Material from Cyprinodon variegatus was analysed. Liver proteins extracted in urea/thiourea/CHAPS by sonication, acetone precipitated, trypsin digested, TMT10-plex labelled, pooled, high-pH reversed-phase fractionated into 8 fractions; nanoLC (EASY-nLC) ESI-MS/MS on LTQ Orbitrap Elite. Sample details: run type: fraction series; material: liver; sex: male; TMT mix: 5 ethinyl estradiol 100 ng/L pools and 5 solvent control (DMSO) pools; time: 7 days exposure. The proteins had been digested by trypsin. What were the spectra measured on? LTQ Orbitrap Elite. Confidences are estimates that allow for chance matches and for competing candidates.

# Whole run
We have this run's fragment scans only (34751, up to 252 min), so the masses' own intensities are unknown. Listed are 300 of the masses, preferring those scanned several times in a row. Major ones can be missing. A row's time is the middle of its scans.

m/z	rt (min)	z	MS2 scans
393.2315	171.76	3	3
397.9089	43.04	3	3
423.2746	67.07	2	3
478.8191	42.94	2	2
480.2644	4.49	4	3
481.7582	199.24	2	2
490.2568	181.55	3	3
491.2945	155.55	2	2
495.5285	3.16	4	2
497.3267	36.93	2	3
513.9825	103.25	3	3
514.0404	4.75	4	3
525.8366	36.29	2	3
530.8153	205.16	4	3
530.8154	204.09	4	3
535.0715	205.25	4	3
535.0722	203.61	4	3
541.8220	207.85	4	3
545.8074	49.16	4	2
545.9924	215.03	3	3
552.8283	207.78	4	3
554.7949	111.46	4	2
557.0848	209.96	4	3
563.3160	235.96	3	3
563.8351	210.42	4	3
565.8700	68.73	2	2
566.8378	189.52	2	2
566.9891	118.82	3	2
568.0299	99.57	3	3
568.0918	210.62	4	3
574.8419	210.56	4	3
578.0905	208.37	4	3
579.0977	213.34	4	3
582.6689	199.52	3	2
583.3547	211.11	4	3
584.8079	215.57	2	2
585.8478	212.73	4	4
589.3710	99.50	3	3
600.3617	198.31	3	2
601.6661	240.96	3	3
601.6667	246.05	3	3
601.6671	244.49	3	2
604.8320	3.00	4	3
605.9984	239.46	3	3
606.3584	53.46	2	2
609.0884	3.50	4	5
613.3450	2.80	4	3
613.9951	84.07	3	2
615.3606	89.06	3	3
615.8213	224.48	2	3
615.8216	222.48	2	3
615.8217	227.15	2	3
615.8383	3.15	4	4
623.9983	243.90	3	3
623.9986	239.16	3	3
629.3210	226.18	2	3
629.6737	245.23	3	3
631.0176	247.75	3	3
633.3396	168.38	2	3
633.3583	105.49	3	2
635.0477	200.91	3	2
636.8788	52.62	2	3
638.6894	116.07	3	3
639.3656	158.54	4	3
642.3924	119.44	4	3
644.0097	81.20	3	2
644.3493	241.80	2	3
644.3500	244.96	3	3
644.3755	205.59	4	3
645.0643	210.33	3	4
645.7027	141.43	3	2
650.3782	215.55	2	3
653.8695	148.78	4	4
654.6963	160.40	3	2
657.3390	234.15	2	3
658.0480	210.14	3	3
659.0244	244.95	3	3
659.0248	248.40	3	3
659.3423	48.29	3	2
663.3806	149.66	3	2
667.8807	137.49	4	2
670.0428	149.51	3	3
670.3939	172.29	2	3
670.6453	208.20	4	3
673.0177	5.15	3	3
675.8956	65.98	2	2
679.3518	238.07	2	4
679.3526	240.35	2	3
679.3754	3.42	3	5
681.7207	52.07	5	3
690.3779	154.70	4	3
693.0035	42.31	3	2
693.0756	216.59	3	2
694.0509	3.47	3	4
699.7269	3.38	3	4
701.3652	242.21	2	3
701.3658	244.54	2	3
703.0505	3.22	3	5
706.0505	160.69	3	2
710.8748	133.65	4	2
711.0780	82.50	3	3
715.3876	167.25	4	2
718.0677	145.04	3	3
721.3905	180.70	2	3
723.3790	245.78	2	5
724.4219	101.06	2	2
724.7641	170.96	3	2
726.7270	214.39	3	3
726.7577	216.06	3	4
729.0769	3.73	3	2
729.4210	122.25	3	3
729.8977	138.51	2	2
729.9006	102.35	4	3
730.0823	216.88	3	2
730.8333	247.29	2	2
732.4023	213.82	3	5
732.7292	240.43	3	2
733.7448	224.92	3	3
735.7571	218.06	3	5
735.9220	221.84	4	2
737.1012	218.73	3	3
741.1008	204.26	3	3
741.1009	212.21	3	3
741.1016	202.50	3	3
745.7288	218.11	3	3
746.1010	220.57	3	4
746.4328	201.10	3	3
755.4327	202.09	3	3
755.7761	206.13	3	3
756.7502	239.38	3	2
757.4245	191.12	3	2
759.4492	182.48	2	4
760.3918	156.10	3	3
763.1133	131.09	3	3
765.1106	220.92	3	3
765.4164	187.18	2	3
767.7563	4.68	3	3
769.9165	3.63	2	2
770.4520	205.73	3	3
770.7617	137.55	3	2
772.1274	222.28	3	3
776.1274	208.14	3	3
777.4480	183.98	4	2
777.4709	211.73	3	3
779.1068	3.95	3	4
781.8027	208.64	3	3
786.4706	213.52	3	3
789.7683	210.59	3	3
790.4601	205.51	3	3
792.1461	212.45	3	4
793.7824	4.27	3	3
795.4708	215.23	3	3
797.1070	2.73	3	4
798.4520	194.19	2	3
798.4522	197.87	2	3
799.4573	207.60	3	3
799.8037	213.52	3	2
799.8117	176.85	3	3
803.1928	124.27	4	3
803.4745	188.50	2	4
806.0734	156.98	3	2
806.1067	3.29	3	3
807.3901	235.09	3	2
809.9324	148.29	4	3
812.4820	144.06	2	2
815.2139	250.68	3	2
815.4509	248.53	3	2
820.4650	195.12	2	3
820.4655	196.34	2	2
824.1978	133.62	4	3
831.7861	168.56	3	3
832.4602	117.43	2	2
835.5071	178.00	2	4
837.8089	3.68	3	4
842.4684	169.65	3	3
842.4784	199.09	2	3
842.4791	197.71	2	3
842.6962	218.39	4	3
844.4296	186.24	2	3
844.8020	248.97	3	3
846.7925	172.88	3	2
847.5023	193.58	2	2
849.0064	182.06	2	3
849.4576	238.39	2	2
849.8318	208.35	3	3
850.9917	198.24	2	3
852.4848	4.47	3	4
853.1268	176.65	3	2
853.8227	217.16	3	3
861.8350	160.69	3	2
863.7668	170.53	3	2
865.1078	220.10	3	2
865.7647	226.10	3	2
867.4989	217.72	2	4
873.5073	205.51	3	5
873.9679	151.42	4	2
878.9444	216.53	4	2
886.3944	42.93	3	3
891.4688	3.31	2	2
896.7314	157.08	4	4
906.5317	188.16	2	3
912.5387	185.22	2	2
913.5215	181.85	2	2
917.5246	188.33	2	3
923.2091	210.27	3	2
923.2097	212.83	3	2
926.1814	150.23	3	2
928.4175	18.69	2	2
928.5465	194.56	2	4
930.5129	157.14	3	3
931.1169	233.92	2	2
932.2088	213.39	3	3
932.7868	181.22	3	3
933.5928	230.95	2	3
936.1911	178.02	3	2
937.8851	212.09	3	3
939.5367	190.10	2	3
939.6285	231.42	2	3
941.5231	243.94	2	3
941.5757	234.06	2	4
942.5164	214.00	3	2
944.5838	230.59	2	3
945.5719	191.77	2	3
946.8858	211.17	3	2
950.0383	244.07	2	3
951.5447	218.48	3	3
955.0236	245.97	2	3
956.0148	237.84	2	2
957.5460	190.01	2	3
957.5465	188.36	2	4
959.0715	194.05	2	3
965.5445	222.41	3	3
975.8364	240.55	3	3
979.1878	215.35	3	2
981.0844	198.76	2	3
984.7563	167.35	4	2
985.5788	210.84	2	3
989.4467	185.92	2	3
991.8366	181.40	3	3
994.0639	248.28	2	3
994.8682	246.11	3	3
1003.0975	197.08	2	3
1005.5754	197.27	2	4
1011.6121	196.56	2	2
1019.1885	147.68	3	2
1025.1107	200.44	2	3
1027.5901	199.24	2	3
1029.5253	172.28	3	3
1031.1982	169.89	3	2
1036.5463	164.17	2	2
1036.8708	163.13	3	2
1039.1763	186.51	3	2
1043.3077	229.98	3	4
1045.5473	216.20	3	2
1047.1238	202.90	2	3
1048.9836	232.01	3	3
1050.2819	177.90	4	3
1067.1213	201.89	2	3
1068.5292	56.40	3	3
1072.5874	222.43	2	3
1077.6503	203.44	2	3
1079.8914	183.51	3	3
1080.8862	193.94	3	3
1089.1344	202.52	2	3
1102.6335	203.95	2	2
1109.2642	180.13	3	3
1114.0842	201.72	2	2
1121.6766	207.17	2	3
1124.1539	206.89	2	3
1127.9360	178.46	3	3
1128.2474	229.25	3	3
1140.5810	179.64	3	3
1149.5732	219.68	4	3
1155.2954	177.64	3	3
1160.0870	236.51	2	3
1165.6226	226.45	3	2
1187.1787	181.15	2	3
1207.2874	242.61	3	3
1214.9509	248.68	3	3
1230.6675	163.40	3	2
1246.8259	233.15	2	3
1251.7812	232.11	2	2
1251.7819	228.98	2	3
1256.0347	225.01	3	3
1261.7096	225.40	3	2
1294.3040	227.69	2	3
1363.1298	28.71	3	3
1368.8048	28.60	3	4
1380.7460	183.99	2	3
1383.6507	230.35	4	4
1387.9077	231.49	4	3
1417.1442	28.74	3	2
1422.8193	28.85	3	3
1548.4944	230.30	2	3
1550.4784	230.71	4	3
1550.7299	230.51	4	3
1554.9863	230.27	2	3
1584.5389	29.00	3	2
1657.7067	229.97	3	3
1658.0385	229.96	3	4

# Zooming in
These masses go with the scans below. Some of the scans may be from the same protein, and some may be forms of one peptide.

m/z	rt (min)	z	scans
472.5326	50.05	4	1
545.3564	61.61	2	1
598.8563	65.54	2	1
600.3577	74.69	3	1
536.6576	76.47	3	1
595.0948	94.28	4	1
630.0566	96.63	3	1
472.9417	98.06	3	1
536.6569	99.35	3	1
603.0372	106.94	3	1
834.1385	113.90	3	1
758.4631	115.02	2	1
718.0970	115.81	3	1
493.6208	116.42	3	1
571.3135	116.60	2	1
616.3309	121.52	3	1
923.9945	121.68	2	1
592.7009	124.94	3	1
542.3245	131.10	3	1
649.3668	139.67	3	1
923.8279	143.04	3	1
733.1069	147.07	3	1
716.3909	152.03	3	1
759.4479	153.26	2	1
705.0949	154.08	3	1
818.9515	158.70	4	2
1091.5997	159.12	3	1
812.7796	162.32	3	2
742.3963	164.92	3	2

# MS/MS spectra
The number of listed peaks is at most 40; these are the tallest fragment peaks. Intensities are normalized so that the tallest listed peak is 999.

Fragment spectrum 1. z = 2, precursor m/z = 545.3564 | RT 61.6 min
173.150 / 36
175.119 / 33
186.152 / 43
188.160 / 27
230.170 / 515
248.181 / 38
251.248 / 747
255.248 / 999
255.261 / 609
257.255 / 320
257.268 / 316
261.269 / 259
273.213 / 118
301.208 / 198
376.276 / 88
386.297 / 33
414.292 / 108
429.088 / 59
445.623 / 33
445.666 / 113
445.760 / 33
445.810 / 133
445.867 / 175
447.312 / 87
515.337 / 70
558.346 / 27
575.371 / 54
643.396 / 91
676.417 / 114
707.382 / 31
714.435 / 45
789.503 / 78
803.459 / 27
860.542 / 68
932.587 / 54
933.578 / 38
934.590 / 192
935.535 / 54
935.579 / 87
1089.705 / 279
Peptide call: unassigned

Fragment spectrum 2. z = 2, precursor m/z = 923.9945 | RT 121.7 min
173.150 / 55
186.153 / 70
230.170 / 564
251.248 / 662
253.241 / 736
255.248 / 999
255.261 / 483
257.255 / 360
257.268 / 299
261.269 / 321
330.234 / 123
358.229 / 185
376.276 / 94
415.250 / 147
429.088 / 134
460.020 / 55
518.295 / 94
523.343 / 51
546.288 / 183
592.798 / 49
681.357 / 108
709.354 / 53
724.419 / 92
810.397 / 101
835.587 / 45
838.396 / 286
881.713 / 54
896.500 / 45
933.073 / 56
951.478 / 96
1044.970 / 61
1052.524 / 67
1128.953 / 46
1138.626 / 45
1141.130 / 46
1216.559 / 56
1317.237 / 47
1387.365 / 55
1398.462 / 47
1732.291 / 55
Peptide call: (tmt)-QGMYELTASNFK(tmt) (0.99)
Protein: Thioredoxin domain-containing protein 5 (A0A3Q2FDT6)
Explained peaks:
230.170 intact tag
330.234 a(1)
358.229 b(1)
376.276 y(1)
415.250 b(2)
518.295 a(3)
523.343 y(2)
546.288 b(3)
681.357 a(4)
709.354 b(4)
724.419 y(4)
810.397 a(5)
838.396 b(5)
896.500 y(6)
951.478 b(6)
1052.524 b(7)
1138.626 y(8)

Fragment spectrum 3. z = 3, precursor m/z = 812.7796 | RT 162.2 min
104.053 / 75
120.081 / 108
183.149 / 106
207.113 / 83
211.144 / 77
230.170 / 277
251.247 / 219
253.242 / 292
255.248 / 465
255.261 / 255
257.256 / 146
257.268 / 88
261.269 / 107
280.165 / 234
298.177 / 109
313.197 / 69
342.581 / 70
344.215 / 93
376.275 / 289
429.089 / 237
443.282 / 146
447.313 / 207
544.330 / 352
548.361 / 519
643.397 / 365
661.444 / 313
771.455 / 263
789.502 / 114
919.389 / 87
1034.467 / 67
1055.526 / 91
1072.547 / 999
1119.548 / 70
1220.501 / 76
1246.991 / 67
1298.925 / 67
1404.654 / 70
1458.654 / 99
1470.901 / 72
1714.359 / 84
Peptide call: (tmt)-NVTVQADDPISFMQLTAK(tmt) (0.99)
Protein: Coatomer subunit beta (A0A3Q2DQT9)
Explained peaks:
104.053 immonium M
120.081 immonium F
183.149 PI-CO internal
211.144 PI internal
230.170 intact tag
280.165 PIS-H2O internal
298.177 PIS internal
344.215 b(1)
376.275 y(1)
443.282 b(2)
447.313 y(2)
544.330 b(3)
548.361 y(3)
643.397 b(4)
661.444 y(4)
771.455 b(5)
789.502 y(5)
1055.526 b(8)-NH3
1072.547 b(8)

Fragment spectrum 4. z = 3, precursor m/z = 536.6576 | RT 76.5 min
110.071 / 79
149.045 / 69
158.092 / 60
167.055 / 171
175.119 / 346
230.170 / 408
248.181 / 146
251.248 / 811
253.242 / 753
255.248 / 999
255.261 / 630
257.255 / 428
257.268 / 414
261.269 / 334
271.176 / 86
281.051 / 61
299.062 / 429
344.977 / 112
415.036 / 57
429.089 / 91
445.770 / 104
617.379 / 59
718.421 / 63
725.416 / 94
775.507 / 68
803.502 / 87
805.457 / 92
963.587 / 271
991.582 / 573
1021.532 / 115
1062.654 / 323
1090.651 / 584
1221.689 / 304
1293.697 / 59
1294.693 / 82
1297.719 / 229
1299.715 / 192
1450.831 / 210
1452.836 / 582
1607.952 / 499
Peptide call: (tmt)-K(tmt)SESTVMVLR (0.99)
Protein: Poly-U binding splicing factor b (A0A3Q2GFX7)
Explained peaks:
158.092 y(1)-NH3
175.119 y(1)
230.170 intact tag
271.176 y(2)-NH3
445.770 b(4)^2
617.379 y(5)
718.421 y(6)
775.507 a(3)
803.502 b(3)
805.457 y(7)
963.587 a(5)
991.582 b(5)
1021.532 y(9)
1062.654 a(6)
1090.651 b(6)
1221.689 b(7)
1607.952 precursor

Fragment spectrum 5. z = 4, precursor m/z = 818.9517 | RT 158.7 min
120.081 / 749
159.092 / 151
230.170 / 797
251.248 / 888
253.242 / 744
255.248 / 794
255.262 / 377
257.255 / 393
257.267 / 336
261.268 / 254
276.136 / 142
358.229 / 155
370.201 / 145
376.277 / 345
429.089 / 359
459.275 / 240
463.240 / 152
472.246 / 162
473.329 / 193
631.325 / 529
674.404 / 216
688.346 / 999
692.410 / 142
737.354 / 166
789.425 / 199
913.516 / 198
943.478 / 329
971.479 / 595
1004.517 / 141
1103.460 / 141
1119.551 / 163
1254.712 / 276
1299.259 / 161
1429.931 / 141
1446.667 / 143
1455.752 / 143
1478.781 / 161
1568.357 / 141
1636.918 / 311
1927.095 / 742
Peptide call: (tmt)-QTGDGPWFQVPTLDK(tmt)ELIDNSPK(tmt) (0.90)
Protein: NADH dehydrogenase [ubiquinone] 1 beta subcomplex subunit 5, mitochondrial (A0A3Q2CLE3)
Explained peaks:
120.081 immonium F
159.092 immonium W
230.170 intact tag
358.229 b(1)
376.277 y(1)
459.275 b(2)
473.329 y(2)
631.325 b(4)
674.404 y(4)
688.346 b(5)
789.425 y(5)
913.516 PTLDK(tmt)E internal
943.478 a(7)
971.479 b(7)

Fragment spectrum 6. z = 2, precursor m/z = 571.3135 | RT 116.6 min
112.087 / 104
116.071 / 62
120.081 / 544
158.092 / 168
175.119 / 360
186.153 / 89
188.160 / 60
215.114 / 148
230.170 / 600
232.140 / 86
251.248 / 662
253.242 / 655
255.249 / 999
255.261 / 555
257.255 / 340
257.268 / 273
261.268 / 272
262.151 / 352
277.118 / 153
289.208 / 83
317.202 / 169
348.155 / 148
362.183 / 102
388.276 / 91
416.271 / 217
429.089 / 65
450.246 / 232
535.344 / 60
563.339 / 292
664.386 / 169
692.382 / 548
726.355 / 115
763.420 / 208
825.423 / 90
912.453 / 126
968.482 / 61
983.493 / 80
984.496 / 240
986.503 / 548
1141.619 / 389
Peptide call: (tmt)-SVFEAFGR (0.99)
Protein: Poly-U binding splicing factor b (A0A3Q2GFX7)
Explained peaks:
112.087 immonium R-NH3
120.081 immonium F
158.092 y(1)-NH3
175.119 y(1)
215.114 y(2)-NH3
230.170 intact tag
232.140 y(2)
289.208 a(1)
317.202 b(1)
348.155 FEA internal
362.183 y(3)-NH3
388.276 a(2)
416.271 b(2)
450.246 y(4)
535.344 a(3)
563.339 b(3)
664.386 a(4)
692.382 b(4)
726.355 y(6)
763.420 b(5)
825.423 y(7)
1141.619 precursor

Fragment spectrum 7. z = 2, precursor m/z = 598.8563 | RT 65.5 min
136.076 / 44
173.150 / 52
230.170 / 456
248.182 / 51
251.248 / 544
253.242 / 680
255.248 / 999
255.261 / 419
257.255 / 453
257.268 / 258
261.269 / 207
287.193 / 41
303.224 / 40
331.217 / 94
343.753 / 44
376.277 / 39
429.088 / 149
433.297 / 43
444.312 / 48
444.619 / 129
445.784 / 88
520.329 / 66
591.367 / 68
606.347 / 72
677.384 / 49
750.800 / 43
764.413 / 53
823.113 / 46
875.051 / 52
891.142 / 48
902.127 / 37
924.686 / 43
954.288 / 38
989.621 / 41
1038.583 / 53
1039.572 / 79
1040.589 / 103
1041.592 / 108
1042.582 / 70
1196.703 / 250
Peptide call: (tmt)-TFQASGK(tmt) (0.75); else something unlisted (0.25)
Protein: Integrin, alpha 9 (A0A3Q2CQ82), if the peptide is right
Explained peaks:
230.170 intact tag
303.224 a(1)
331.217 b(1)
376.277 y(1)
433.297 y(2)
520.329 y(3)
591.367 y(4)
606.347 b(3)
677.384 b(4)
764.413 b(5)
1196.703 precursor

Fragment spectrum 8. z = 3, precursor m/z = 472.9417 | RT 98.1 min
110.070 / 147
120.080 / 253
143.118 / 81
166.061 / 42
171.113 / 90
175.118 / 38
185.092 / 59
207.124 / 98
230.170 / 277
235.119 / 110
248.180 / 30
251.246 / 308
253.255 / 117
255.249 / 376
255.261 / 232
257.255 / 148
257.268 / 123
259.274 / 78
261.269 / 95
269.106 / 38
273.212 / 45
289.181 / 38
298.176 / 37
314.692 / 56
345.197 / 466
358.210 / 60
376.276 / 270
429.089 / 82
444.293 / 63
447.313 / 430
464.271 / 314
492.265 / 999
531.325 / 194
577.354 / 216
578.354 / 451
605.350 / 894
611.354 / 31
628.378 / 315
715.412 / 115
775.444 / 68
Peptide call: (tmt)-DFIPHMAK(tmt) (0.99)
Protein: UDP-glucose ceramide glucosyltransferase-like 1 (A0A3Q2CD61)
Explained peaks:
110.070 immonium H
120.080 immonium F
207.124 PH-CO internal
230.170 intact tag
235.119 PH internal
269.106 HM internal
345.197 b(1)
358.210 y(4)^2
376.276 y(1)
447.313 y(2)
464.271 a(2)
492.265 b(2)
577.354 a(3)
578.354 y(3)
605.350 b(3)
715.412 y(4)

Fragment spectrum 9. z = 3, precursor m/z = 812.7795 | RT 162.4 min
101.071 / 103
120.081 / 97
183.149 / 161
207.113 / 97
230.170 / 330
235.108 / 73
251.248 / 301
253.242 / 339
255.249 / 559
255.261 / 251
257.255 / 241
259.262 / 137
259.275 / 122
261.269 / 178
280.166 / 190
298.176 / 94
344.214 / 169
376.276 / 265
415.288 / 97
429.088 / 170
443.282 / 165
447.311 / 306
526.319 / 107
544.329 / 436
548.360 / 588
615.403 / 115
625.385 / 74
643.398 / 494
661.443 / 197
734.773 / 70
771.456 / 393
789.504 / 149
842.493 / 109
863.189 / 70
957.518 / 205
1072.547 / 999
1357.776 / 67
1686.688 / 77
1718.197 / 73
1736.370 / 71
Same precursor as scan 3 and at about the same time. The peaks in common include scan 3's b(4), b(5), b(8), y(1), y(2), y(3), y(4) and y(5).
Peptide call: (tmt)-NVTVQADDPISFMQLTAK(tmt) (0.99)
Protein: Coatomer subunit beta (A0A3Q2DQT9)
Explained peaks:
101.071 immonium Q
120.081 immonium F
207.113 SF-CO internal
230.170 intact tag
235.108 SF internal
280.166 PIS-H2O internal
298.176 PIS internal
344.214 b(1)
376.276 y(1)
415.288 a(2)
443.282 b(2)
447.311 y(2)
526.319 b(3)-H2O
544.329 b(3)
548.360 y(3)
615.403 a(4)
625.385 b(4)-H2O
643.398 b(4)
661.443 y(4)
771.456 b(5)
789.504 y(5)
842.493 b(6)
957.518 b(7)
1072.547 b(8)

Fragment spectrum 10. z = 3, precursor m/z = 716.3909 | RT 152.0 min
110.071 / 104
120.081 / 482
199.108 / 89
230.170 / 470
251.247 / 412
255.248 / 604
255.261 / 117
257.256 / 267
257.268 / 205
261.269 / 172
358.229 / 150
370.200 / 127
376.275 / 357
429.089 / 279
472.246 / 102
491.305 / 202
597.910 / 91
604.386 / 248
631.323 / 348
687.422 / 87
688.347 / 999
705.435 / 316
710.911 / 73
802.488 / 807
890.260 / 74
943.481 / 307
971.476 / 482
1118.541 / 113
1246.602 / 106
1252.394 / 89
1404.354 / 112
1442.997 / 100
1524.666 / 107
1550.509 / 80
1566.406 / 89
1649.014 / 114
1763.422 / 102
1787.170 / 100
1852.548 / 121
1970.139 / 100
Compared with scan 5, the neutral mass is about 1125.63 Da lighter. Recurring here: scan 5's b(1), b(4), b(5), b(7) and y(1).
Peptide call: (tmt)-QTGDGPWFQVPTLDK(tmt) (0.99)
Protein: NADH dehydrogenase [ubiquinone] 1 beta subcomplex subunit 5, mitochondrial (A0A3Q2CLE3)
Explained peaks:
120.081 immonium F
199.108 PT internal
230.170 intact tag
358.229 b(1)
376.275 y(1)
491.305 y(2)
604.386 y(3)
631.323 b(4)
687.422 y(4)-H2O
688.347 b(5)
705.435 y(4)
802.488 y(5)
943.481 a(7)
971.476 b(7)
1118.541 b(8)
1246.602 b(9)

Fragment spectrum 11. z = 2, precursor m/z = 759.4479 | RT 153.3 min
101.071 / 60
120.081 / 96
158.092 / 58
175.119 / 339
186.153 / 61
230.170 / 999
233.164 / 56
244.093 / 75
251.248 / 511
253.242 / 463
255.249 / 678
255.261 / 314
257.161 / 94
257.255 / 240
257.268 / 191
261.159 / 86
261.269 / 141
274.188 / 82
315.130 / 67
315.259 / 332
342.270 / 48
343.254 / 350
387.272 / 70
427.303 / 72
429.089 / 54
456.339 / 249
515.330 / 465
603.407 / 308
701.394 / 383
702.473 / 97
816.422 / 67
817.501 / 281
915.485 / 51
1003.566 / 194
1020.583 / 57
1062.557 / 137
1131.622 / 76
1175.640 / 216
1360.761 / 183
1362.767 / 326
Peptide call: (tmt)-ILFVDADQIVR (0.90); else (tmt)-IIFVDADQIVR (0.10)
Mass alone cannot separate the I and L versions.
Protein: UDP-glucose ceramide glucosyltransferase-like 1 (A0A3Q2CD61)
Explained peaks (first sequence):
101.071 immonium Q
120.081 immonium F
158.092 y(1)-NH3
175.119 y(1)
230.170 intact tag
233.164 LF-CO internal
244.093 DQ internal
257.161 y(2)-NH3
261.159 LF internal
274.188 y(2)
315.130 ADQ internal
315.259 a(1)
343.254 b(1)
387.272 y(3)
456.339 b(2)
515.330 y(4)
603.407 b(3)
701.394 y(6)
702.473 b(4)
816.422 y(7)
817.501 b(5)
915.485 y(8)
1003.566 b(7)
1062.557 y(9)
1131.622 b(8)
1175.640 y(10)

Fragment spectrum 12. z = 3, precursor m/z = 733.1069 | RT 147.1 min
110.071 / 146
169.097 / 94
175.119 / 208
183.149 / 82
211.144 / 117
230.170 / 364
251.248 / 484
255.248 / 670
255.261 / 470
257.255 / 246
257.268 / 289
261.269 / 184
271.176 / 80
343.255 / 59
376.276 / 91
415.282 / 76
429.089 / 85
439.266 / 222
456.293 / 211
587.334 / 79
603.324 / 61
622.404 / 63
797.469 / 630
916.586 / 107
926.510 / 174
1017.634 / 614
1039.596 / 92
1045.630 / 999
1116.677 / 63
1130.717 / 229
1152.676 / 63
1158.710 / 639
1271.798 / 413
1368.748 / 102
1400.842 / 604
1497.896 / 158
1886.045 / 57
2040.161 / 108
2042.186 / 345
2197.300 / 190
Peptide call: (tmt)-LK(tmt)ESELLEPLMPAIR (0.99)
Protein: Coatomer subunit beta (A0A3Q2DQT9)
Explained peaks:
169.097 PA internal
175.119 y(1)
183.149 PL-CO internal
211.144 PL internal
230.170 intact tag
271.176 y(2)-NH3
343.255 b(1)
415.282 b(3)^2
439.266 y(4)-NH3
456.293 y(4)
587.334 y(5)
797.469 y(7)
916.586 b(4)
926.510 y(8)
1017.634 a(5)
1039.596 y(9)
1045.630 b(5)
1130.717 a(6)
1152.676 y(10)
1158.710 b(6)
1271.798 b(7)
1368.748 y(12)
1400.842 b(8)
1497.896 b(9)
2197.300 precursor

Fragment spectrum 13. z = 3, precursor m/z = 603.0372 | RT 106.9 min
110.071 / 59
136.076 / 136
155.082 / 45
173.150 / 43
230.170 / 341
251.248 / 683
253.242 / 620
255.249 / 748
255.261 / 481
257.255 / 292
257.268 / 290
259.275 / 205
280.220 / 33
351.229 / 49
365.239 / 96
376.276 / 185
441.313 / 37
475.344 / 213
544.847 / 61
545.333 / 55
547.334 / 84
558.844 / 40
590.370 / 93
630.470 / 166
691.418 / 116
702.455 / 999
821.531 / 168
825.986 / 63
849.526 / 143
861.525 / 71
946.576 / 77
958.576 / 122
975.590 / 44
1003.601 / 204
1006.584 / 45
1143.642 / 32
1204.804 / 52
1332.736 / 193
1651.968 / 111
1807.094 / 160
Peptide call: (tmt)-K(tmt)DFPGLTDVK(tmt) (0.99)
Protein: Thioredoxin domain-containing protein 5 (A0A3Q2FDT6)
Explained peaks:
230.170 intact tag
376.276 y(1)
475.344 y(2)
558.844 b(6)^2
590.370 y(3)
691.418 y(4)
702.455 b(2)
821.531 a(3)
849.526 b(3)
861.525 y(6)
946.576 b(4)
958.576 y(7)
1003.601 b(5)
1807.094 precursor

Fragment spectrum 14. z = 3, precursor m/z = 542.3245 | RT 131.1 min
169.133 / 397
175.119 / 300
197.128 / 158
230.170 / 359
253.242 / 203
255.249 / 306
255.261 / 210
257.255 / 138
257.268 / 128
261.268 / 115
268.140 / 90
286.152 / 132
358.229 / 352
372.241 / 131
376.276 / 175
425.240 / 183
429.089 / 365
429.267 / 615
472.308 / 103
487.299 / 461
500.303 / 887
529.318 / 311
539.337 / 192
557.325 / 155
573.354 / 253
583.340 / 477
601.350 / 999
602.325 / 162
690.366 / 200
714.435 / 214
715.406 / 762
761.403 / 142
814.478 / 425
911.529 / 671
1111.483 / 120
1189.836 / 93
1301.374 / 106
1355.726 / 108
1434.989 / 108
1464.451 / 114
Peptide call: (tmt)-QAATIPVLDLAQR (0.99)
Protein: NADH dehydrogenase [ubiquinone] flavoprotein 2, mitochondrial (A0A3Q2GAM0)
Explained peaks:
169.133 PV-CO internal
175.119 y(1)
197.128 PV internal
230.170 intact tag
286.152 y(2)-NH3
358.229 b(1)
425.240 PVLD internal
429.267 b(2)
472.308 a(3)
487.299 y(4)
500.303 b(3)
573.354 a(4)
583.340 b(4)-H2O
601.350 b(4)
602.325 y(5)
714.435 b(5)
715.406 y(6)
814.478 y(7)
911.529 y(8)

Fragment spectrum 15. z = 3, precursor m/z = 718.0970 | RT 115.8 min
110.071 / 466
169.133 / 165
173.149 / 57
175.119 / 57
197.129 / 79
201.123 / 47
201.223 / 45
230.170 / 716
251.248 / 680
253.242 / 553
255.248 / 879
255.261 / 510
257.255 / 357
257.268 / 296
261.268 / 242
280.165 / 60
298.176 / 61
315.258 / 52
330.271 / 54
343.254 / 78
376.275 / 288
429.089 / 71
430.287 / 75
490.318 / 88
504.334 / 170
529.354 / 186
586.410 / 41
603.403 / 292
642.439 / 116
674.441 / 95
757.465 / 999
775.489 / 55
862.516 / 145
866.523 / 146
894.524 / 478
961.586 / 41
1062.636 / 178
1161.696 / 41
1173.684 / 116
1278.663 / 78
Peptide call: (tmt)-LSVLDHPVTVSTAVQK(tmt) (0.99)
Protein: NIF3-like protein 1 (A0A3Q2CFW1)
Explained peaks:
110.071 immonium H
169.133 PV-CO internal
197.129 PV internal
201.123 VT internal
230.170 intact tag
280.165 PVT-H2O internal
298.176 PVT internal
315.258 a(1)
343.254 b(1)
376.275 y(1)
430.287 b(2)
504.334 y(2)
529.354 b(3)
603.403 y(3)
642.439 b(4)
674.441 y(4)
757.465 b(5)
775.489 y(5)
862.516 y(6)
894.524 b(6)
961.586 y(7)
1062.636 y(8)
1161.696 y(9)
1173.684 b(9)-H2O

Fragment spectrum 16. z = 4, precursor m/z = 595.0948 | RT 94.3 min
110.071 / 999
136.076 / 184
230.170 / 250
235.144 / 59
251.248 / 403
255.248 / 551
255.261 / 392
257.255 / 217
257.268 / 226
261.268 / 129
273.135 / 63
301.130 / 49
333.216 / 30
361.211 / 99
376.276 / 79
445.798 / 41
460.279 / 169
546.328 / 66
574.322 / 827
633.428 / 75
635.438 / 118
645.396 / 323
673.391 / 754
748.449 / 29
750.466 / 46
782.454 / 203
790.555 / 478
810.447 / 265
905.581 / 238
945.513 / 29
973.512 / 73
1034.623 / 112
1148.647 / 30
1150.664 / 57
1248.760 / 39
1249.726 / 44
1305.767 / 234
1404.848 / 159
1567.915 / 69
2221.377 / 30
Peptide call: (tmt)-MVNVHYVGTLEN(deam)GK(tmt)K(tmt) (0.99)
Protein: peptidylprolyl isomerase (A0A3Q2GBB0)
Explained peaks:
110.071 immonium H
136.076 immonium Y
230.170 intact tag
273.135 HY-CO internal
301.130 HY internal
333.216 a(1)
361.211 b(1)
376.276 y(1)
460.279 b(2)
546.328 a(3)
574.322 b(3)
645.396 a(4)
673.391 b(4)
782.454 a(5)
790.555 y(3)
810.447 b(5)
905.581 y(4)
945.513 a(6)
973.512 b(6)
1034.623 y(5)
1248.760 y(7)
1305.767 y(8)
1404.848 y(9)
1567.915 y(10)

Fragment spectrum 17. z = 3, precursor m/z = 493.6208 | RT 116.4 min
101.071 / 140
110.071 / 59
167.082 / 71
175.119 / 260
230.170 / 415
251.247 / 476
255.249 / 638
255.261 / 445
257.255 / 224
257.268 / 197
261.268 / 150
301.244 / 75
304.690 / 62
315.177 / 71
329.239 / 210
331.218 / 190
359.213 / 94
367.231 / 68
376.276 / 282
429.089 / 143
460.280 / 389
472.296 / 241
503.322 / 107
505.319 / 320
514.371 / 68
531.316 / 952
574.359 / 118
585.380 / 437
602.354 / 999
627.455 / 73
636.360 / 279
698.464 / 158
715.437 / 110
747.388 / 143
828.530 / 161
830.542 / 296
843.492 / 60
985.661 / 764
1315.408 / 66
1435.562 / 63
Peptide call: (tmt)-VMAAIQMEK(tmt) (0.99)
Protein: NADH dehydrogenase [ubiquinone] 1 beta subcomplex subunit 5, mitochondrial (A0A3Q2CLE3)
Explained peaks:
101.071 immonium Q
230.170 intact tag
301.244 a(1)
329.239 b(1)
376.276 y(1)
460.280 b(2)
503.322 a(3)
505.319 y(2)
531.316 b(3)
574.359 a(4)
602.354 b(4)
636.360 y(3)
715.437 b(5)
747.388 y(4)-NH3
843.492 b(6)

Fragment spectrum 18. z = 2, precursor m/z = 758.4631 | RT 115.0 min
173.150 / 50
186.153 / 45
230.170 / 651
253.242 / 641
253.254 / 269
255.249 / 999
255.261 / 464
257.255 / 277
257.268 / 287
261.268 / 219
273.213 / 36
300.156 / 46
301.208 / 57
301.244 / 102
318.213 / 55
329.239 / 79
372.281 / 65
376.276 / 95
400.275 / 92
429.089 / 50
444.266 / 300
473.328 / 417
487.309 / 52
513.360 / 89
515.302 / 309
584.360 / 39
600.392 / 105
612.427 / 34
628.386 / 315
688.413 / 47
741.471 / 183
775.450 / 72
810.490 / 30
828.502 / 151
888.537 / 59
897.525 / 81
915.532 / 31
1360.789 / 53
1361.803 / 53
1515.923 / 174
Peptide call: (tmt)-VDALLSSQPK(tmt) (0.99)
Protein: UDP-glucose ceramide glucosyltransferase-like 1 (A0A3Q2CD61)
Explained peaks:
230.170 intact tag
300.156 DAL internal
301.244 a(1)
329.239 b(1)
376.276 y(1)
444.266 b(2)
473.328 y(2)
487.309 a(3)
515.302 b(3)
584.360 y(3)-NH3
600.392 a(4)
628.386 b(4)
688.413 y(4)
741.471 b(5)
775.450 y(5)
810.490 b(6)-H2O
828.502 b(6)
888.537 y(6)
897.525 b(7)-H2O
915.532 b(7)
1515.923 precursor

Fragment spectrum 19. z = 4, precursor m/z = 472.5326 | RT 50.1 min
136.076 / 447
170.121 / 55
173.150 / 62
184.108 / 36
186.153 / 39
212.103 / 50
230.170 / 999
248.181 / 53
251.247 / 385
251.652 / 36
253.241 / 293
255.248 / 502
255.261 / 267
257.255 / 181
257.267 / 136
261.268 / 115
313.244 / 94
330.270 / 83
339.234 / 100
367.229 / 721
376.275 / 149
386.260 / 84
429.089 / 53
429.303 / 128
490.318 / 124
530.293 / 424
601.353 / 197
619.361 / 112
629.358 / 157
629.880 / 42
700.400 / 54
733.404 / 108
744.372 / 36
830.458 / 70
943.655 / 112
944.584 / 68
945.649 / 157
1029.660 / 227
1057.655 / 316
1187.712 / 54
Peptide call: (tmt)-HYVAK(tmt)PNENK(tmt) (0.99)
Protein: UDP-glucose ceramide glucosyltransferase-like 1 (A0A3Q2CD61)
Explained peaks:
136.076 immonium Y
184.108 PN-CO internal
212.103 PN internal
230.170 intact tag
339.234 a(1)
367.229 b(1)
376.275 y(1)
429.303 AK(tmt) internal
490.318 y(2)
530.293 b(2)
601.353 y(3)-H2O
619.361 y(3)
629.358 b(3)
629.880 y(7)^2
700.400 b(4)
733.404 y(4)
830.458 y(5)
1029.660 a(5)
1057.655 b(5)
1187.712 y(6)

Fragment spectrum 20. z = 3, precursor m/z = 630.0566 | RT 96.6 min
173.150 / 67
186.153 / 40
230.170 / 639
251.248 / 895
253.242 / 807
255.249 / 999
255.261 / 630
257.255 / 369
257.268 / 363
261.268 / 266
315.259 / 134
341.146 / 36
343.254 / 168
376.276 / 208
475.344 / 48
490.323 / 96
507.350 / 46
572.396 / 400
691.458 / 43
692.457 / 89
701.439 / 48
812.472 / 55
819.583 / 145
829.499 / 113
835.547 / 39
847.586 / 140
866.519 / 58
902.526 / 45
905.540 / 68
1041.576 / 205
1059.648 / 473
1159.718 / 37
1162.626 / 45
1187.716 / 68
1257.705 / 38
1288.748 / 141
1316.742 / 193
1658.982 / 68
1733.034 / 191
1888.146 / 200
Peptide call: (tmt)-LFK(tmt)PDQEPVK(tmt) (0.99)
Protein: Thioredoxin domain-containing protein 5 (A0A3Q2FDT6)
Explained peaks:
230.170 intact tag
315.259 a(1)
341.146 PDQ internal
343.254 b(1)
376.276 y(1)
475.344 y(2)
490.323 b(2)
572.396 y(3)
701.439 y(4)
812.472 y(5)-NH3
819.583 a(3)
829.499 y(5)
847.586 b(3)
1041.576 y(7)
1159.718 a(6)
1187.716 b(6)
1888.146 precursor

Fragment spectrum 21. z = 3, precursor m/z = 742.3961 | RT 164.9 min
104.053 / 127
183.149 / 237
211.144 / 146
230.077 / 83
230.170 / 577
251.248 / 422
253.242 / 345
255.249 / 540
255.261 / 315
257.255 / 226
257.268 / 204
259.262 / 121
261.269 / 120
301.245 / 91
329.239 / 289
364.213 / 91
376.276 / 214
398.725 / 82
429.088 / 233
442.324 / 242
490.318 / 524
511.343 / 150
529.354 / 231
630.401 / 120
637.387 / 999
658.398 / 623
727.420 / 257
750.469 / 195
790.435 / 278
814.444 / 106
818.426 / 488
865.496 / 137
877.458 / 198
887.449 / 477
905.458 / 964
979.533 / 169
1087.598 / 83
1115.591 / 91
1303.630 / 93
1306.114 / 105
Peptide call: (tmt)-VLSEC(cam)SPLMNDIFNK(tmt) (0.99)
Protein: Coatomer subunit beta (A0A3Q2DQT9)
Explained peaks:
104.053 immonium M
183.149 PL-CO internal
211.144 PL internal
230.077 ND internal
230.170 intact tag
301.245 a(1)
329.239 b(1)
376.276 y(1)
442.324 b(2)
490.318 y(2)
511.343 b(3)-H2O
529.354 b(3)
630.401 a(4)
637.387 y(3)
658.398 b(4)
750.469 y(4)
790.435 a(5)
818.426 b(5)
865.496 y(5)
877.458 a(6)
887.449 b(6)-H2O
905.458 b(6)
979.533 y(6)
1087.598 a(8)
1115.591 b(8)

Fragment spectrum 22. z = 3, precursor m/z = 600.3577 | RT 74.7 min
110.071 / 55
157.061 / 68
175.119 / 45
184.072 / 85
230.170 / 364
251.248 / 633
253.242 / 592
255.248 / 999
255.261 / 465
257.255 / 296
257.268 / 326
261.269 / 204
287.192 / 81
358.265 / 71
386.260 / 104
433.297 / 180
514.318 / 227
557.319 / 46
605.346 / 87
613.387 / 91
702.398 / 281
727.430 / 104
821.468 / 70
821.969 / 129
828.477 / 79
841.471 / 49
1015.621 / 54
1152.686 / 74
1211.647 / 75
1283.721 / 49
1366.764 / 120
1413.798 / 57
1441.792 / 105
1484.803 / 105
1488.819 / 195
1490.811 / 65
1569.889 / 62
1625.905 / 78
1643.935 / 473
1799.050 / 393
Peptide call: (tmt)-GVQVNTLRPGDGK(tmt) (0.99)
Protein: peptidylprolyl isomerase (A0A3Q2GBB0)
Explained peaks:
230.170 intact tag
287.192 b(1)
358.265 a(2)
386.260 b(2)
433.297 y(2)
514.318 b(3)
605.346 y(4)
613.387 b(4)
702.398 y(5)
727.430 b(5)
828.477 b(6)
841.471 y(6)-NH3
1366.764 b(11)
1413.798 y(11)
1799.050 precursor

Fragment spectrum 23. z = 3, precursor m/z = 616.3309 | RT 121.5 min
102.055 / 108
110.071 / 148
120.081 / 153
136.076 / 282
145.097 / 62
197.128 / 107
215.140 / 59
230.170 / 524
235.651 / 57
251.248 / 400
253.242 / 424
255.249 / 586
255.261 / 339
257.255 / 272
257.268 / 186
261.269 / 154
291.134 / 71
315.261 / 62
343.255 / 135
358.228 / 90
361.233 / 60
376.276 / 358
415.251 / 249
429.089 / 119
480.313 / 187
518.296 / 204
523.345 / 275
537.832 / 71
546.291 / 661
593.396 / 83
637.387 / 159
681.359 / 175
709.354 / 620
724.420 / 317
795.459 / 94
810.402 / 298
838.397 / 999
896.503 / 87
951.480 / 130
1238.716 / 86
Same neutral mass as scan 2, in a different charge state and at about the same time. Recurring here: scan 2's b(3), b(4), b(5), b(6), y(1), y(2), y(4) and y(6).
Peptide call: (tmt)-QGMYELTASNFK(tmt) (0.99)
Protein: Thioredoxin domain-containing protein 5 (A0A3Q2FDT6)
Explained peaks:
102.055 immonium E
120.081 immonium F
136.076 immonium Y
197.128 LT-H2O internal
215.140 LT internal
230.170 intact tag
358.228 b(1)
376.276 y(1)
415.251 b(2)
518.296 a(3)
523.345 y(2)
546.291 b(3)
637.387 y(3)
681.359 a(4)
709.354 b(4)
724.420 y(4)
795.459 y(5)
810.402 a(5)
838.397 b(5)
896.503 y(6)
951.480 b(6)

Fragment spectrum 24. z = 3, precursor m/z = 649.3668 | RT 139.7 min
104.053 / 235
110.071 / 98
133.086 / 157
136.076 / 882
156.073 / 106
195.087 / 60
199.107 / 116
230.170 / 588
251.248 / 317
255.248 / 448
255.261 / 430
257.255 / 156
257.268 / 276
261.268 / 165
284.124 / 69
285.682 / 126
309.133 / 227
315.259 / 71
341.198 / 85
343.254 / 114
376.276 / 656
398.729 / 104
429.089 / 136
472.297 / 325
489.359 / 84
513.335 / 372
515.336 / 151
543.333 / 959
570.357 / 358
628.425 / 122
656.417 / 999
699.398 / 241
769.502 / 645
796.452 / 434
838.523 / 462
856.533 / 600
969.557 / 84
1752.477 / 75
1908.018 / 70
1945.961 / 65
Peptide call: (tmt)-IEAILSMYPEGHK(tmt) (0.99)
Protein: NADH dehydrogenase [ubiquinone] flavoprotein 2, mitochondrial (A0A3Q2GAM0)
Explained peaks:
104.053 immonium M
110.071 immonium H
136.076 immonium Y
195.087 GH internal
230.170 intact tag
284.124 PEG internal
285.682 y(3)^2
315.259 a(1)
341.198 y(4)-H2O^2
343.254 b(1)
376.276 y(1)
398.729 y(5)^2
472.297 b(2)
513.335 y(2)
515.336 a(3)
543.333 b(3)
570.357 y(3)
628.425 a(4)
656.417 b(4)
699.398 y(4)
769.502 b(5)
796.452 y(5)
838.523 b(6)-H2O
856.533 b(6)
969.557 b(7)-H2O

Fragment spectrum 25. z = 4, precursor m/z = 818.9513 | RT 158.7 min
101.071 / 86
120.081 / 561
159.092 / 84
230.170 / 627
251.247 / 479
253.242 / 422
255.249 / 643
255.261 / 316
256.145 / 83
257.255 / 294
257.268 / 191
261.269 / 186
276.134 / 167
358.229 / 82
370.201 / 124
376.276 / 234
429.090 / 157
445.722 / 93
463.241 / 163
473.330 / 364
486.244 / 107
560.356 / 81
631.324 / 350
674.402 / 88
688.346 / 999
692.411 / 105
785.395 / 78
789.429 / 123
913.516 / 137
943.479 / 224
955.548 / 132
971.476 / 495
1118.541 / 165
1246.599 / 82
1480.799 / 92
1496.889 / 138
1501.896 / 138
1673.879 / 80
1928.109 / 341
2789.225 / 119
The same precursor as scan 5 and at about the same time. The peaks in common include that scan's b(1), b(4), b(5), b(7), y(1), y(2), y(4) and y(5).
Peptide call: (tmt)-QTGDGPWFQVPTLDK(tmt)ELIDNSPK(tmt) (0.99)
Protein: NADH dehydrogenase [ubiquinone] 1 beta subcomplex subunit 5, mitochondrial (A0A3Q2CLE3)
Explained peaks:
101.071 immonium Q
120.081 immonium F
159.092 immonium W
230.170 intact tag
276.134 FQ internal
358.229 b(1)
376.276 y(1)
473.330 y(2)
560.356 y(3)
631.324 b(4)
674.402 y(4)
688.346 b(5)
785.395 b(6)
789.429 y(5)
913.516 PTLDK(tmt)E internal
943.479 a(7)
955.548 y(13)-H2O^2
971.476 b(7)
1118.541 b(8)
1246.599 b(9)
1501.896 y(9)
1928.109 y(13)

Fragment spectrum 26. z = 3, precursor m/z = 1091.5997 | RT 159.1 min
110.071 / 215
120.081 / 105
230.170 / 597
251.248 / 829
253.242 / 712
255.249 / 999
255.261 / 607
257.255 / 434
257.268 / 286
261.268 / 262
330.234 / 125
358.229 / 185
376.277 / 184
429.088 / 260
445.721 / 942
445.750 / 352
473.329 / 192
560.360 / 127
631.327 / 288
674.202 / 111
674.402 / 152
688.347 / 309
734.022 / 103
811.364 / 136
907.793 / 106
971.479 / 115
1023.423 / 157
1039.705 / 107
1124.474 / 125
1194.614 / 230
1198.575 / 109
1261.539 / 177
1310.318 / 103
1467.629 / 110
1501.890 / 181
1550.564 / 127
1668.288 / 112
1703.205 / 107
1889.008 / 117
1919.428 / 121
Same neutral mass as scan 5, in a different charge state and at about the same time. Shared peaks include scan 5's b(1), b(4), b(5), b(7), y(1), y(2) and y(4).
Peptide call: (tmt)-QTGDGPWFQVPTLDK(tmt)ELIDNSPK(tmt) (0.90)
Protein: NADH dehydrogenase [ubiquinone] 1 beta subcomplex subunit 5, mitochondrial (A0A3Q2CLE3)
Explained peaks:
120.081 immonium F
230.170 intact tag
330.234 a(1)
358.229 b(1)
376.277 y(1)
473.329 y(2)
560.360 y(3)
631.327 b(4)
674.402 y(4)
688.347 b(5)
971.479 b(7)
1501.890 y(9)

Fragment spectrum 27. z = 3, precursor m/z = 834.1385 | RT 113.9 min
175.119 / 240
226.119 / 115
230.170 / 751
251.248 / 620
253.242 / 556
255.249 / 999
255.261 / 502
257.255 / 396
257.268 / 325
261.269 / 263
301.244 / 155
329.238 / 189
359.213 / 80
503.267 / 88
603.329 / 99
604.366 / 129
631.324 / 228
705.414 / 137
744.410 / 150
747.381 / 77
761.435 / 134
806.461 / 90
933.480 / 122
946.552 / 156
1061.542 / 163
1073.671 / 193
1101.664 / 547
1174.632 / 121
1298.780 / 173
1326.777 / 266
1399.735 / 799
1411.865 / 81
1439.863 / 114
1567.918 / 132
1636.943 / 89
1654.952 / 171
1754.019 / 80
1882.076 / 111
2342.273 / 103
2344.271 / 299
Peptide call: (tmt)-EGSQLK(tmt)PQIQSVQMAIER (0.99)
Protein: NHP2-like protein 1 (A0A3Q2GND0)
Explained peaks:
175.119 y(1)
230.170 intact tag
359.213 b(1)
503.267 b(3)
603.329 a(4)
631.324 b(4)
744.410 b(5)
747.381 y(6)
933.480 y(8)
1061.542 y(9)
1073.671 a(6)
1101.664 b(6)
1174.632 y(10)
1298.780 a(8)
1326.777 b(8)
1399.735 y(12)
1411.865 a(9)
1439.863 b(9)
1567.918 b(10)
1636.943 b(11)-H2O
1654.952 b(11)
1754.019 b(12)
1882.076 b(13)

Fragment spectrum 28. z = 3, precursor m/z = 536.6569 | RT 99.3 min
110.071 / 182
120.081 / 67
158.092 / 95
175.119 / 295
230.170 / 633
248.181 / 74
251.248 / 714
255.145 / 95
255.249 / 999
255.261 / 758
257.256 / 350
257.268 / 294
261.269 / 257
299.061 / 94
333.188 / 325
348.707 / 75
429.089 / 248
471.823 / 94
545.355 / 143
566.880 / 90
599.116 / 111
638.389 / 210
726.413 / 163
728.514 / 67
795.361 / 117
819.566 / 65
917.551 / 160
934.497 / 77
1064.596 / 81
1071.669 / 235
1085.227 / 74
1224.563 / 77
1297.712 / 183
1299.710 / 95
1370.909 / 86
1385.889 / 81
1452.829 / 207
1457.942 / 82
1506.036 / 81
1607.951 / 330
Peptide call: (tmt)-LK(tmt)IEFADSAR (0.99)
Protein: Adenylate cyclase-inhibiting G alpha protein (A0A3Q2CJD1)
Explained peaks:
120.081 immonium F
158.092 y(1)-NH3
175.119 y(1)
230.170 intact tag
333.188 y(3)
471.823 b(4)^2
545.355 b(5)^2
638.389 b(7)^2
795.361 y(7)
1607.951 precursor

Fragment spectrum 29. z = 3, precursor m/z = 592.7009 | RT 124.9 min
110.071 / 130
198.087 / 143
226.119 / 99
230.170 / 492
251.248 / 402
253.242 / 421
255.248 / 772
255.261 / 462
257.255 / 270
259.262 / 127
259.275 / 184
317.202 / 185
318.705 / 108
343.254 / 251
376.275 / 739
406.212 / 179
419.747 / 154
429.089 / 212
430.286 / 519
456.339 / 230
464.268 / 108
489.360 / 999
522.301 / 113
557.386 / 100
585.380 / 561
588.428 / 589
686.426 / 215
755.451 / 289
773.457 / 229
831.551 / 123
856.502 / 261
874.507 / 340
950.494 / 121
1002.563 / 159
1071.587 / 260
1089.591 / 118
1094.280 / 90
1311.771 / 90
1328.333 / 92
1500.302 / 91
Peptide call: (tmt)-LIETSTAGSVVLK(tmt) (0.99)
Protein: Fatty acid-binding protein, liver-type (A0A3Q2FKM0)
Explained peaks:
230.170 intact tag
343.254 b(1)
376.275 y(1)
456.339 b(2)
489.360 y(2)
557.386 a(3)
585.380 b(3)
588.428 y(3)
686.426 b(4)
755.451 b(5)-H2O
773.457 b(5)
831.551 y(6)
856.502 b(6)-H2O
874.507 b(6)
1002.563 b(8)
1071.587 b(9)-H2O
1089.591 b(9)

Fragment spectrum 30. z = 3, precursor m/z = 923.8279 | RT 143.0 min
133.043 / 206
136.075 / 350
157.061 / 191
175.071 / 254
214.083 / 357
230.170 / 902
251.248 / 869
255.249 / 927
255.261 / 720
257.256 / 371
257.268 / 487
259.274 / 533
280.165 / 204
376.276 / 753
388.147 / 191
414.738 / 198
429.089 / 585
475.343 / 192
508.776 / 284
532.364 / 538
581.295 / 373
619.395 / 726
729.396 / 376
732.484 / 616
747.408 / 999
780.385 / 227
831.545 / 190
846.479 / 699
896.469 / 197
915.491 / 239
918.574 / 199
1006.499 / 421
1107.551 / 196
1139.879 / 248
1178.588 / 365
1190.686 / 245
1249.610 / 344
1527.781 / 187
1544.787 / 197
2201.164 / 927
Peptide call: (tmt)-TLESSVC(cam)TAAVC(cam)AGSGASVLSGVK(tmt) (0.99)
Protein: NIF3-like protein 1 (A0A3Q2CFW1)
Explained peaks:
133.043 immonium C(cam)
157.061 SS-H2O internal
175.071 SS internal
230.170 intact tag
376.276 y(1)
475.343 y(2)
532.364 y(3)
619.395 y(4)
729.396 b(5)-H2O
732.484 y(5)
747.408 b(5)
831.545 y(6)
846.479 b(6)
918.574 y(7)
1006.499 b(7)
1107.551 b(8)
1178.588 b(9)
1190.686 y(11)
1249.610 b(10)

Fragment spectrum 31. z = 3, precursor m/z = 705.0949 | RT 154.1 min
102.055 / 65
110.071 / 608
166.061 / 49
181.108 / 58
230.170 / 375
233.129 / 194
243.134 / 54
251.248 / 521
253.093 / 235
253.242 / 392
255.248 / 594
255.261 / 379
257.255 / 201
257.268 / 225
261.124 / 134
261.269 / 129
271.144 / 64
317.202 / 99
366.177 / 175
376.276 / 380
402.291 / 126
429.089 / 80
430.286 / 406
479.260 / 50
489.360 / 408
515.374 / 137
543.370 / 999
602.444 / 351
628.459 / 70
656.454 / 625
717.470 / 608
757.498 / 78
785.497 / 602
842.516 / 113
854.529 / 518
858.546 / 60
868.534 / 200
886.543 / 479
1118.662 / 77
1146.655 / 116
Peptide call: (tmt)-SLLIETPYIHDILK(tmt) (0.99)
Protein: UDP-glucose ceramide glucosyltransferase-like 1 (A0A3Q2CD61)
Explained peaks:
102.055 immonium E
110.071 immonium H
230.170 intact tag
233.129 PY-CO internal
243.134 IE internal
253.093 HD internal
261.124 PY internal
317.202 b(1)
366.177 IHD internal
376.276 y(1)
402.291 a(2)
430.286 b(2)
479.260 IHDI internal
489.360 y(2)
515.374 a(3)
543.370 b(3)
602.444 y(3)
628.459 a(4)
656.454 b(4)
717.470 y(4)
757.498 a(5)
785.497 b(5)
854.529 y(5)
858.546 a(6)
868.534 b(6)-H2O
886.543 b(6)
1118.662 a(8)
1146.655 b(8)

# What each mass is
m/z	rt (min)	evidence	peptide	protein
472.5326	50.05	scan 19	(tmt)-HYVAK(tmt)PNENK(tmt)	UDP-glucose ceramide glucosyltransferase-like 1 (A0A3Q2CD61)
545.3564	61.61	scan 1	unlabelled	-
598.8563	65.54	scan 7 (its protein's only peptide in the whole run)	(tmt)-TFQASGK(tmt) (uncertain)	Integrin, alpha 9 (A0A3Q2CQ82), if the peptide is right (rests on one peptide)
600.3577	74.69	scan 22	(tmt)-GVQVNTLRPGDGK(tmt)	peptidylprolyl isomerase (A0A3Q2GBB0)
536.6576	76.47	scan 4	(tmt)-K(tmt)SESTVMVLR	Poly-U binding splicing factor b (A0A3Q2GFX7)
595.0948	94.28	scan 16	(tmt)-MVNVHYVGTLEN(deam)GK(tmt)K(tmt)	peptidylprolyl isomerase (A0A3Q2GBB0)
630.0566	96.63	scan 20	(tmt)-LFK(tmt)PDQEPVK(tmt)	Thioredoxin domain-containing protein 5 (A0A3Q2FDT6)
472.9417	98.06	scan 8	(tmt)-DFIPHMAK(tmt)	UDP-glucose ceramide glucosyltransferase-like 1 (A0A3Q2CD61)
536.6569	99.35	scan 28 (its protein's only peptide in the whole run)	(tmt)-LK(tmt)IEFADSAR	Adenylate cyclase-inhibiting G alpha protein (A0A3Q2CJD1) (rests on one peptide)
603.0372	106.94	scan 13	(tmt)-K(tmt)DFPGLTDVK(tmt)	Thioredoxin domain-containing protein 5 (A0A3Q2FDT6)
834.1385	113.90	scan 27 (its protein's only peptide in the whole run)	(tmt)-EGSQLK(tmt)PQIQSVQMAIER	NHP2-like protein 1 (A0A3Q2GND0) (rests on one peptide)
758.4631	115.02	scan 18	(tmt)-VDALLSSQPK(tmt)	UDP-glucose ceramide glucosyltransferase-like 1 (A0A3Q2CD61)
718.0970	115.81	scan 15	(tmt)-LSVLDHPVTVSTAVQK(tmt)	NIF3-like protein 1 (A0A3Q2CFW1)
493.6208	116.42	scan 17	(tmt)-VMAAIQMEK(tmt)	NADH dehydrogenase [ubiquinone] 1 beta subcomplex subunit 5, mitochondrial (A0A3Q2CLE3)
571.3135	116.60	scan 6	(tmt)-SVFEAFGR	Poly-U binding splicing factor b (A0A3Q2GFX7)
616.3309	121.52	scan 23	(tmt)-QGMYELTASNFK(tmt)	Thioredoxin domain-containing protein 5 (A0A3Q2FDT6)
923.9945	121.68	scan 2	(tmt)-QGMYELTASNFK(tmt)	Thioredoxin domain-containing protein 5 (A0A3Q2FDT6)
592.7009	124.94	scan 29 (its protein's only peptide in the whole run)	(tmt)-LIETSTAGSVVLK(tmt)	Fatty acid-binding protein, liver-type (A0A3Q2FKM0) (rests on one peptide)
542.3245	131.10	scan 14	(tmt)-QAATIPVLDLAQR	NADH dehydrogenase [ubiquinone] flavoprotein 2, mitochondrial (A0A3Q2GAM0)
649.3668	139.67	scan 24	(tmt)-IEAILSMYPEGHK(tmt)	NADH dehydrogenase [ubiquinone] flavoprotein 2, mitochondrial (A0A3Q2GAM0)
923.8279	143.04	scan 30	(tmt)-TLESSVC(cam)TAAVC(cam)AGSGASVLSGVK(tmt)	NIF3-like protein 1 (A0A3Q2CFW1)
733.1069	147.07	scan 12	(tmt)-LK(tmt)ESELLEPLMPAIR	Coatomer subunit beta (A0A3Q2DQT9)
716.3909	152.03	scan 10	(tmt)-QTGDGPWFQVPTLDK(tmt)	NADH dehydrogenase [ubiquinone] 1 beta subcomplex subunit 5, mitochondrial (A0A3Q2CLE3)
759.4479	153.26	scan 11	(tmt)-ILFVDADQIVR	UDP-glucose ceramide glucosyltransferase-like 1 (A0A3Q2CD61)
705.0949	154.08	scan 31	(tmt)-SLLIETPYIHDILK(tmt)	UDP-glucose ceramide glucosyltransferase-like 1 (A0A3Q2CD61)
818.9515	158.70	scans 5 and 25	(tmt)-QTGDGPWFQVPTLDK(tmt)ELIDNSPK(tmt)	NADH dehydrogenase [ubiquinone] 1 beta subcomplex subunit 5, mitochondrial (A0A3Q2CLE3)
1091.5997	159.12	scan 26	(tmt)-QTGDGPWFQVPTLDK(tmt)ELIDNSPK(tmt)	NADH dehydrogenase [ubiquinone] 1 beta subcomplex subunit 5, mitochondrial (A0A3Q2CLE3)
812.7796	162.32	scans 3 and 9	(tmt)-NVTVQADDPISFMQLTAK(tmt)	Coatomer subunit beta (A0A3Q2DQT9)
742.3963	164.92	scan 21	(tmt)-VLSEC(cam)SPLMNDIFNK(tmt)	Coatomer subunit beta (A0A3Q2DQT9)

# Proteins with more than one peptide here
- Scans 2, 13, 20 and 23: 3 peptides of Thioredoxin domain-containing protein 5 (A0A3Q2FDT6). These scans cover residues 116-125, 164-175 and 345-354 of its 411 residues.
- Scans 3, 9, 12 and 21: 3 peptides of Coatomer subunit beta (A0A3Q2DQT9). These scans cover residues 127-141, 619-633 and 662-679 of its 953 residues.
- Scans 4 and 6: 2 peptides of Poly-U binding splicing factor b (A0A3Q2GFX7). These scans cover residues 201-208 and 412-421 of its 513 residues.
- Scans 5, 10, 17, 25 and 26: 3 peptides of NADH dehydrogenase [ubiquinone] 1 beta subcomplex subunit 5, mitochondrial (A0A3Q2CLE3). These scans cover residues 132-140 and 158-180 of its 185 residues.
- Scans 8, 11, 18, 19 and 31: 5 peptides of UDP-glucose ceramide glucosyltransferase-like 1 (A0A3Q2CD61). These scans cover residues 218-227, 415-428, 931-940, 1283-1290 and 1336-1346 of its 1528 residues.
- Scans 14 and 24: 2 peptides of NADH dehydrogenase [ubiquinone] flavoprotein 2, mitochondrial (A0A3Q2GAM0). These scans cover residues 58-83 of its 244 residues.
- Scans 15 and 30: 2 peptides of NIF3-like protein 1 (A0A3Q2CFW1). These scans cover residues 290-305 and 324-347 of its 414 residues.
- Scans 16 and 22: 2 peptides of peptidylprolyl isomerase (A0A3Q2GBB0). These scans cover residues 2-14 and 22-36 of its 107 residues.